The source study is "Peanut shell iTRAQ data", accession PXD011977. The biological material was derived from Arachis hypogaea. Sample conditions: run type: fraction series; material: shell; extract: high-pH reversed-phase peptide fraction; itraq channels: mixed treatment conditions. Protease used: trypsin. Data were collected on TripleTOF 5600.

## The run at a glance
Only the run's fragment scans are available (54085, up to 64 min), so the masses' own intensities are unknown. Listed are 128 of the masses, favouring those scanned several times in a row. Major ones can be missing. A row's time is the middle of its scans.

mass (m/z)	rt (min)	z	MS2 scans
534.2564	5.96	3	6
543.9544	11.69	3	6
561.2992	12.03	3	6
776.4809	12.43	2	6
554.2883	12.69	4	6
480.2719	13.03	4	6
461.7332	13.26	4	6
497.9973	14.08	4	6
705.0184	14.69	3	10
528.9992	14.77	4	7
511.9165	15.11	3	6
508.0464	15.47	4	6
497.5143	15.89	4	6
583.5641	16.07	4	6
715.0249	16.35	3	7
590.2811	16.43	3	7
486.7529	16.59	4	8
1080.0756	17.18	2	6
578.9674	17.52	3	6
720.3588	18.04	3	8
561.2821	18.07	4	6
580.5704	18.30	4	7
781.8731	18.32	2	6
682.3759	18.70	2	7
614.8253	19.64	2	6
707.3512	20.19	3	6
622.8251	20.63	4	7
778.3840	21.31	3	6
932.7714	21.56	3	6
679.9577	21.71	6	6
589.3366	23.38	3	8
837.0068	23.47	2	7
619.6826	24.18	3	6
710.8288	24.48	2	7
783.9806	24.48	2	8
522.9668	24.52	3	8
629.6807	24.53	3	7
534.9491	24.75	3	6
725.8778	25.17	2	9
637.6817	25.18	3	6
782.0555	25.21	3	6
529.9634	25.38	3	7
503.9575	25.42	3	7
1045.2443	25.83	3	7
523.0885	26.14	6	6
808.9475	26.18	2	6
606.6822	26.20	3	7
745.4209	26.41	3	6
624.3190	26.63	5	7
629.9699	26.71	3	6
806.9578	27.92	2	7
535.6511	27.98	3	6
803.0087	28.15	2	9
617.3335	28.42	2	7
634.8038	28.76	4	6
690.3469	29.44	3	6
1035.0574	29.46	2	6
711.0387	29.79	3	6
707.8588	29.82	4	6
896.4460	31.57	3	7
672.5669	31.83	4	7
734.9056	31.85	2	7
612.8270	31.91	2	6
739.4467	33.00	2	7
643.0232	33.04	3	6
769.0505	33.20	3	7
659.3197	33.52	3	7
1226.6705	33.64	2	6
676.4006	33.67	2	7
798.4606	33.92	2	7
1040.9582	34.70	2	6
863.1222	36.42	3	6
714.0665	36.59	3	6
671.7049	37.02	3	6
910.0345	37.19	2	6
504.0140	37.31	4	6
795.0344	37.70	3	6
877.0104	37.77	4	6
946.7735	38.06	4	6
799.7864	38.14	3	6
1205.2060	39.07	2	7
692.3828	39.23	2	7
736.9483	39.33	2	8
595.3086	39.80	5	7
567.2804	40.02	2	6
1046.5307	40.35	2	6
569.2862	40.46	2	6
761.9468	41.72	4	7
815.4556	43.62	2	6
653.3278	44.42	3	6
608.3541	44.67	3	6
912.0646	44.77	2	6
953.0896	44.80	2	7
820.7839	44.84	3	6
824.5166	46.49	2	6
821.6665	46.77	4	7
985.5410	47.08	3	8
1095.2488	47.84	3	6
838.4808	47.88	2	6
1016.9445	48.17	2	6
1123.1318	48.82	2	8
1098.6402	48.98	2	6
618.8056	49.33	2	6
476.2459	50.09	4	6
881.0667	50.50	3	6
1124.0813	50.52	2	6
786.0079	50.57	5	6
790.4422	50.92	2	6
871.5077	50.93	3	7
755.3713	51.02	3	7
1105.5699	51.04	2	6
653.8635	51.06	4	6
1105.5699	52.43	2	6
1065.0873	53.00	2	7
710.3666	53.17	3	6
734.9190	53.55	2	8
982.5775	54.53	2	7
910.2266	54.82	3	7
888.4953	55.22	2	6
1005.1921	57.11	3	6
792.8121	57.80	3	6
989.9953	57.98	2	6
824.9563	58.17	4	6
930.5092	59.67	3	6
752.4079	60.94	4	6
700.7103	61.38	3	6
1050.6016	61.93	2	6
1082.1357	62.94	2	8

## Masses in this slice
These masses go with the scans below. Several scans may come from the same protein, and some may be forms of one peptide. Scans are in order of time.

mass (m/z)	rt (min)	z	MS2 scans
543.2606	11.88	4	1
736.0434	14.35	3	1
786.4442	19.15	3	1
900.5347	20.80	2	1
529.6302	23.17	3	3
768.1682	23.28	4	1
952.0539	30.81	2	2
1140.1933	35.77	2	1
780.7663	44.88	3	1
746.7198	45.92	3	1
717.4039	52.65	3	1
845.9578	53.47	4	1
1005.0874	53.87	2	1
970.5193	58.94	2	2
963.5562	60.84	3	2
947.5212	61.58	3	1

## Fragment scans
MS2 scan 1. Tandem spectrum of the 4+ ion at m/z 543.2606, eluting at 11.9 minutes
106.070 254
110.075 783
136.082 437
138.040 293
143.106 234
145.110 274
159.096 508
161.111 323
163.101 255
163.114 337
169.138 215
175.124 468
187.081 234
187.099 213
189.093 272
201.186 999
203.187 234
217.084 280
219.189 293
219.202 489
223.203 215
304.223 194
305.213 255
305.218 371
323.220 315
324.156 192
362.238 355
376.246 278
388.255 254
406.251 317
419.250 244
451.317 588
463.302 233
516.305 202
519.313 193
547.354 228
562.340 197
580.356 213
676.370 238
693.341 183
Possible identities: unidentified

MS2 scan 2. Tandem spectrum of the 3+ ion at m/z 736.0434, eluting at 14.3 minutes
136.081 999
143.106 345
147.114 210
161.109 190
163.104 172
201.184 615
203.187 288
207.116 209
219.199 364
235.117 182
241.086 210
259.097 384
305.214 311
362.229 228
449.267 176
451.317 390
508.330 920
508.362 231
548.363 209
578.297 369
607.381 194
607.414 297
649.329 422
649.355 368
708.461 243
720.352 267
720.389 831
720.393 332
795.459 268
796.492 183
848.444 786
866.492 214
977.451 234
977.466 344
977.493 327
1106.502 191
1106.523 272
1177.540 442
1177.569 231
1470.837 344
Possible identities:
1. (+304.21)-GSEAAQEEAYASTVGK(+304.21) - 99%
What each peak is:
- cleaved tag, 305.214
- b1, 362.229
- b2, 449.267
- y1, 451.317
- y2, 508.330
- b3, 578.297
- y3, 607.414
- b4, 649.355
- y4, 708.461
- b5, 720.389
- b6, 848.444
- b7, 977.493
- b8, 1106.523
- b9, 1177.569

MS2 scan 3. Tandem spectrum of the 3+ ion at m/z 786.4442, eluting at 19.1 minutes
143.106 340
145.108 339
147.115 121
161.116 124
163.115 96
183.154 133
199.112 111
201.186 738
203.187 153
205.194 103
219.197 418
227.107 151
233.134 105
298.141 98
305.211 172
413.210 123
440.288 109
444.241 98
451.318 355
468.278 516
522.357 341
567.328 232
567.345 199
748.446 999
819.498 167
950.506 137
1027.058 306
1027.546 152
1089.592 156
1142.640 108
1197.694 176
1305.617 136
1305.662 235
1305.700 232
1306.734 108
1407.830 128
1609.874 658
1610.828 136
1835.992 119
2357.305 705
Possible identities:
1. (+304.21)-YVIRPYTPISDPEAK(+304.21) - 99%
What each peak is:
- internal PEA, 298.141
- cleaved tag, 305.211
- a1, 440.288
- y1, 451.318
- b1, 468.278
- y2, 522.357
- b2, 567.345
- y4, 748.446
- b4-NH3, 819.498
- y6, 950.506
- y8-H2O, 1142.640
- b7, 1197.694
- b9, 1407.830
- b11, 1609.874
- b13, 1835.992

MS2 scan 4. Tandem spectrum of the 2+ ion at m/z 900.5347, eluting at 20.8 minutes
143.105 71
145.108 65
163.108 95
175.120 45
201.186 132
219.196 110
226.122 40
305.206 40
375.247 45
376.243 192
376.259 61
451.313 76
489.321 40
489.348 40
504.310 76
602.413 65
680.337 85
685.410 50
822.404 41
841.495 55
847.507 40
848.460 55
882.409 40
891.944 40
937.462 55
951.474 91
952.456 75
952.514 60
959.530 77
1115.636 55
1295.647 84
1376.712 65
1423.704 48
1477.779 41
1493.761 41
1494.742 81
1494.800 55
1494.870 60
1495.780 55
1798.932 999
Possible identities:
1. (+304.21)-ALINQDGVFSK(+304.21) - 99%
What each peak is:
- cleaved tag, 305.206
- b1, 376.243
- y1, 451.313
- b2, 489.321
- b3, 602.413
- y3, 685.410
- y5, 841.495
- b6, 959.530
- b8, 1115.636

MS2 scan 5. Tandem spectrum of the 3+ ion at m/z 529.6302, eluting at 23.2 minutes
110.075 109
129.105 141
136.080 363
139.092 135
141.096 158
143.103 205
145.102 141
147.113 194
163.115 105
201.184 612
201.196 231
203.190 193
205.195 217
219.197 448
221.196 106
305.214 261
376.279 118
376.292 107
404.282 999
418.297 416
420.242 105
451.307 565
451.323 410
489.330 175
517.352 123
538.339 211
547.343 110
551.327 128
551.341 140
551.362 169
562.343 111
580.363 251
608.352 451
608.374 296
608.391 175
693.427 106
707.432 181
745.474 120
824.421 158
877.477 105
Possible identities: no confident match

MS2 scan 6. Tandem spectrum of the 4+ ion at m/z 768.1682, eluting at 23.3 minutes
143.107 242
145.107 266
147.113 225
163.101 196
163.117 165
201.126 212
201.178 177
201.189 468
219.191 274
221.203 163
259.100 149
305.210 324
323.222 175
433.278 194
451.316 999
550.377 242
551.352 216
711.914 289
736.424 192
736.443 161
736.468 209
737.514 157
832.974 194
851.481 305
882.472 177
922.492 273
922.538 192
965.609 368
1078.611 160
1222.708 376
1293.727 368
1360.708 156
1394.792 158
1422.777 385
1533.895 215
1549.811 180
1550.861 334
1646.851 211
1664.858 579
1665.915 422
Possible identities:
1. (+304.21)-K(+304.21)LDQEAEQNVIN(+0.98)GVADGEVK(+304.21) - 70%
2. (+304.21)-K(+304.21)LDQEAEQNVINGVADGEVK(+304.21) picked at isotope +1 - 20%
3. (+304.21)-K(+304.21)LDQEAEQN(+0.98)VINGVADGEVK(+304.21) - 10%
What each peak is (first sequence):
- cleaved tag, 305.210
- y1, 451.316
- y2, 550.377
- b7 2+, 711.914
- y4, 736.443
- b1, 737.514
- y5, 851.481
- b3, 965.609
- y8, 1078.611
- b5, 1222.708
- b7, 1422.777
- b8, 1550.861

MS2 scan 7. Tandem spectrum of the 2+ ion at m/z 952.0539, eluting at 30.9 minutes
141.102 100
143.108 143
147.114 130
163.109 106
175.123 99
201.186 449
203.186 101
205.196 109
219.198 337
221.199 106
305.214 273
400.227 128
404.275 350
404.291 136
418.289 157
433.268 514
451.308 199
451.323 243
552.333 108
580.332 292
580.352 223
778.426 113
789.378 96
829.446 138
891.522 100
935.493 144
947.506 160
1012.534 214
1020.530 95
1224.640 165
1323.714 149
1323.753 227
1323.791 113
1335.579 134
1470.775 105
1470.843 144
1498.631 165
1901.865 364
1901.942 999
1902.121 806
Possible identities:
1. (+304.21)-QFPTIGFEVEK(+304.21) - 99%
What each peak is:
- b1, 433.268
- y1, 451.323
- a2, 552.333
- b2, 580.332
- y2, 580.352
- b4, 778.426
- b5, 891.522
- y6, 1012.534
- b8, 1224.640
- b9, 1323.714
- y9, 1323.753
- y10, 1470.843

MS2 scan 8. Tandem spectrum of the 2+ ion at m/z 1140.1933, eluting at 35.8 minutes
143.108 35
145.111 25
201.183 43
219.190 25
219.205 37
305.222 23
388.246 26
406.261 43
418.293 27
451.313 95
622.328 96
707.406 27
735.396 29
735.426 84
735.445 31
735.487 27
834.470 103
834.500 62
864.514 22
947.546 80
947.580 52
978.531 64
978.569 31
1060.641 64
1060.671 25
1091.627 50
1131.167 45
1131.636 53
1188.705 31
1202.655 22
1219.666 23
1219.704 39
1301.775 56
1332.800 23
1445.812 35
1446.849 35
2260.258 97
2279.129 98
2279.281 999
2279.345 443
Possible identities:
1. (+304.21)-TSELVLLQINEGNIK(+304.21) - 99%
What each peak is:
- b1, 406.261
- y1, 451.313
- b3, 622.328
- b4, 735.426
- b5, 834.500
- y5, 864.514
- b6, 947.580
- y6, 978.569
- b7, 1060.641
- y7, 1091.627
- prec-H2O 2+, 1131.167
- b8, 1188.705
- y8-NH3, 1202.655
- y8, 1219.704
- b9, 1301.775
- y9, 1332.800
- prec, 2279.345

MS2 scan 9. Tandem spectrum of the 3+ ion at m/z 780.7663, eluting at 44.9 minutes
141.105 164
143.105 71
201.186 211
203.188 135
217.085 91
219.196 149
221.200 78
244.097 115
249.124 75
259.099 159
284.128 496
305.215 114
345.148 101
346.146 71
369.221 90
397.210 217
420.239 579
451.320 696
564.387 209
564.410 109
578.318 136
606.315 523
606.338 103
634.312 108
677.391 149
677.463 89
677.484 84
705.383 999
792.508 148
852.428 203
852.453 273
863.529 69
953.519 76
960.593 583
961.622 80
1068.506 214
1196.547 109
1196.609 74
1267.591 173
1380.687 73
Possible identities:
1. (+304.21)-DWVFTDQALPADLIK(+304.21) - 99%
What each peak is:
- internal FT, 249.124
- internal LPAD, 397.210
- b1, 420.239
- y1, 451.320
- y2, 564.410
- a2, 578.318
- b2, 606.315
- a3, 677.391
- y3, 677.484
- b3, 705.383
- y4, 792.508
- b4, 852.453
- b5, 953.519
- y6, 960.593
- b7, 1196.609
- b9, 1380.687

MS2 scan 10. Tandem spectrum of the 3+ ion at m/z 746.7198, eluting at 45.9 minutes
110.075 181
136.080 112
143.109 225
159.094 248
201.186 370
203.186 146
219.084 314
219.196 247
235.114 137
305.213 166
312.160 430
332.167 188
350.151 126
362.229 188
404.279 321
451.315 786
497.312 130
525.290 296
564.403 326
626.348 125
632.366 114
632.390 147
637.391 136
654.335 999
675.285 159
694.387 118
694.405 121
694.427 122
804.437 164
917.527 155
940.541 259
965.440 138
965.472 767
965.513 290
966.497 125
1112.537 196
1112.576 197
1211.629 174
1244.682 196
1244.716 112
Possible identities:
1. (+304.21)-GYEPVDFVFADGWK(+304.21) - 99%
What each peak is:
- imm W, 159.094
- cleaved tag, 305.213
- b1, 362.229
- y1, 451.315
- a2, 497.312
- b2, 525.290
- a3, 626.348
- y2, 637.391
- b3, 654.335
- y3, 694.427
- b6, 965.472
- b7, 1112.576
- b8, 1211.629

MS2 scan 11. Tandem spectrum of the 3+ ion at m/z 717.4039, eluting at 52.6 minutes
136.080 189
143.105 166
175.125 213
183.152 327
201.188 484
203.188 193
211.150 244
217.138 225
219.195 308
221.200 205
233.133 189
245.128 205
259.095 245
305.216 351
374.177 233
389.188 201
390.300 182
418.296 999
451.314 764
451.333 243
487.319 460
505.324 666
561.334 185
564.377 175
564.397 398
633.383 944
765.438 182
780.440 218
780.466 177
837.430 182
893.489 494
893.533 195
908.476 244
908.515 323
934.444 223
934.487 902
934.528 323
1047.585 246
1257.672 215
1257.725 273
Possible identities:
1. (+304.21)-LSPYQPILPFEVLSSR - 99%
What each peak is:
- y2-NH3, 245.128
- a1, 390.300
- b1, 418.296
- b2-H2O, 487.319
- b2, 505.324
- y5, 561.334
- b4, 765.438
- y7, 837.430
- b5, 893.489
- y8, 934.487
- y9, 1047.585
- y11, 1257.725

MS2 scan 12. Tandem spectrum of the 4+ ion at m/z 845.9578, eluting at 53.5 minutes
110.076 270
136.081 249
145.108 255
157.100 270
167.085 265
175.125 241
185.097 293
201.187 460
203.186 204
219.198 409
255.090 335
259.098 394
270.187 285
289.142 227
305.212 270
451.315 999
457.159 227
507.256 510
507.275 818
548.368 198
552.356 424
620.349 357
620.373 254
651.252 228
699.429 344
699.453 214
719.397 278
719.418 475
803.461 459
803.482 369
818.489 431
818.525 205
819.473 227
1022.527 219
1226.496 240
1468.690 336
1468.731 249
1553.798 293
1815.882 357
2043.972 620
Possible identities:
1. (+304.21)-SDIVVPEDDHGLYAIDILDPSLFTK(+304.21) - 90%
What each peak is:
- cleaved tag, 305.212
- y1, 451.315
- b2, 507.275
- y2, 552.356
- b3, 620.349
- y3, 699.429
- b4, 719.418
- b5, 818.489
- b16 2+, 1022.527
- b11, 1468.731
- b14, 1815.882
- b16, 2043.972

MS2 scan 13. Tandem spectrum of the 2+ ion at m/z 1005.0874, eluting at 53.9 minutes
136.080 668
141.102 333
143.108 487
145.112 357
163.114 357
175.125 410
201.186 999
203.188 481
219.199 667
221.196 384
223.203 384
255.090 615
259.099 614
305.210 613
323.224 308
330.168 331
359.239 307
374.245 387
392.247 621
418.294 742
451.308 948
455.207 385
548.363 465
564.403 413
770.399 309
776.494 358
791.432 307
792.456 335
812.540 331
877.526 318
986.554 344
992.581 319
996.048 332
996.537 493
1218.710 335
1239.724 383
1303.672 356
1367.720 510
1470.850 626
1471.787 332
Possible identities:
1. (+304.21)-SFGSSGQLEGIVALIAR - 90%
What each peak is:
- y3, 359.239
- b1, 392.247
- b5, 770.399
- y8, 812.540
- prec-H2O 2+, 996.048
- prec-NH3 2+, 996.537
- y12, 1239.724
- b11, 1367.720
- y15, 1470.850

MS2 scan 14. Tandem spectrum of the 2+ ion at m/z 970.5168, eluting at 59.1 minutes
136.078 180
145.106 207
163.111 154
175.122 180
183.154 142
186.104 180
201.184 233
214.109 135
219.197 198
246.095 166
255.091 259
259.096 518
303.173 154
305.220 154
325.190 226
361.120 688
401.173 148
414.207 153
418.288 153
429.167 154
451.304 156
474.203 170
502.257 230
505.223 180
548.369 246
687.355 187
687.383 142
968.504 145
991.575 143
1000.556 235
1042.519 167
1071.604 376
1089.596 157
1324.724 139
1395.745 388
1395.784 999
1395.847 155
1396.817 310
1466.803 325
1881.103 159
Possible identities:
1. MNDIAPNLASLIGEVVGAR - 90%
What each peak is:
- y1, 175.122
- b2, 246.095
- y3, 303.173
- internal PNL, 325.190
- b3, 361.120
- b4, 474.203
- y7, 687.383
- y11, 1071.604
- y14, 1395.784

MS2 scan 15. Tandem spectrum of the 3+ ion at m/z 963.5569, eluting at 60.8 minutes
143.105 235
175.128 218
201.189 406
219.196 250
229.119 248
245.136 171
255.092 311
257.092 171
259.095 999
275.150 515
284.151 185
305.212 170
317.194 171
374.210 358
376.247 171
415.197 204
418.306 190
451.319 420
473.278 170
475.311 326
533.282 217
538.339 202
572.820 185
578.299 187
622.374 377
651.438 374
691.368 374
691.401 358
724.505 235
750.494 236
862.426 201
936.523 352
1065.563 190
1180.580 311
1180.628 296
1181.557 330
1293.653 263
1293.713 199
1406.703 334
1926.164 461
Possible identities:
1. (+304.21)-GIFWQEDIIPFFQNVVLSK(+304.21) - 99%
What each peak is:
- y1, 451.319
- b2, 475.311
- y2, 538.339
- b3, 622.374
- y3, 651.438
- y4, 750.494
- b5, 936.523
- b6, 1065.563
- b7, 1180.580
- b8, 1293.653

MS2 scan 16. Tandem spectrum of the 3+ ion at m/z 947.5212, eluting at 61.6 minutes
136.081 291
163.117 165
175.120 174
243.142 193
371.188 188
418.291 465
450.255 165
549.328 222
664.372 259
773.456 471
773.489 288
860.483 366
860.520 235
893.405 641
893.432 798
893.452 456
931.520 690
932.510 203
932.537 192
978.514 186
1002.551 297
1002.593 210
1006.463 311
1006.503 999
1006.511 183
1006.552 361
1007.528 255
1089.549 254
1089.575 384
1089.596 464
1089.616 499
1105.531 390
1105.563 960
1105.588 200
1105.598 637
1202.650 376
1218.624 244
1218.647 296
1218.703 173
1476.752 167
Possible identities:
1. (+304.21)-LMDNDLVLEQYLSAASPLLAGFR - 99%
What each peak is:
- y1, 175.120
- internal LEQ, 371.188
- b1, 418.291
- b2, 549.328
- b3, 664.372
- y7, 773.456
- y8, 860.483
- b5, 893.432
- y9, 931.520
- a6, 978.514
- y10, 1002.551
- b6, 1006.511
- y11, 1089.596
- b7, 1105.588
- b8, 1218.647
- y14-NH3, 1476.752

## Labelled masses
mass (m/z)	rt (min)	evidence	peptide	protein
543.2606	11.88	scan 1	no label	-
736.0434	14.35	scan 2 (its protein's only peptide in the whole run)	(+304.21)-GSEAAQEEAYASTVGK(+304.21)	Membrane insertase YidC/Oxa/ALB C-terminal domain-containing protein (A0A445E4F6) (rests on one peptide)
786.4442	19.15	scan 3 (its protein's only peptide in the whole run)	(+304.21)-YVIRPYTPISDPEAK(+304.21)	NADH-cytochrome b5 reductase (A0A444WXE2) (rests on one peptide)
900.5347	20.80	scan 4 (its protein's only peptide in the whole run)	(+304.21)-ALINQDGVFSK(+304.21)	Protein kinase domain-containing protein (A0A444Y0H8) (rests on one peptide)
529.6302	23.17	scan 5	no label	-
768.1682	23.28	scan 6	(+304.21)-K(+304.21)LDQEAEQNVIN(+0.98)GVADGEVK(+304.21) (modification uncertain)	Nucleolar protein 56 (A0A444Z111)
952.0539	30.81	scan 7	(+304.21)-QFPTIGFEVEK(+304.21)	Serine hydroxymethyltransferase (A0A444Y9V9)
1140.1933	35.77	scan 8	(+304.21)-TSELVLLQINEGNIK(+304.21)	YbaK/aminoacyl-tRNA synthetase-associated domain-containing protein (A0A445C9R6)
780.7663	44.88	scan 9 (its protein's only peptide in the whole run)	(+304.21)-DWVFTDQALPADLIK(+304.21)	Lipoxygenase (A0A445BNU6) (rests on one peptide)
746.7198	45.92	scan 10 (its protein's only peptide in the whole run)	(+304.21)-GYEPVDFVFADGWK(+304.21)	Uncharacterized protein (A0A444YVZ1) (rests on one peptide)
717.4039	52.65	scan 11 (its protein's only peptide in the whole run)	(+304.21)-LSPYQPILPFEVLSSR	histidinol-phosphate transaminase (A0A444YVN2) (rests on one peptide)
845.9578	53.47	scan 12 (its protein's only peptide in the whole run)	(+304.21)-SDIVVPEDDHGLYAIDILDPSLFTK(+304.21)	Phospholipase A(1) LCAT3 (A0A444ZQV9) (rests on one peptide)
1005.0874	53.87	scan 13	(+304.21)-SFGSSGQLEGIVALIAR	Phosphoinositide phosphatase SAC9 (A0A445DQQ3)
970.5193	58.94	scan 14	MNDIAPNLASLIGEVVGAR	Nucleolar protein 56 (A0A444Z111)
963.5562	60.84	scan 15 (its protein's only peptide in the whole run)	(+304.21)-GIFWQEDIIPFFQNVVLSK(+304.21)	UDP-arabinopyranose mutase (A0A445DB36) (rests on one peptide)
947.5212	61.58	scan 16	(+304.21)-LMDNDLVLEQYLSAASPLLAGFR	Phosphoinositide phosphatase SAC9 (A0A445DQQ3)

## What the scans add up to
- Scans 6 and 14: 2 peptides of Nucleolar protein 56 (Ahy_B05g075329, A0A444Z111). These scans cover residues 310-328 and 563-582 of its 611 residues.
- Scans 13 and 16: 2 peptides of Phosphoinositide phosphatase SAC9 (Ahy_A03g011431, A0A445DQQ3). These scans cover residues 213-229 and 1529-1551 of its 1690 residues.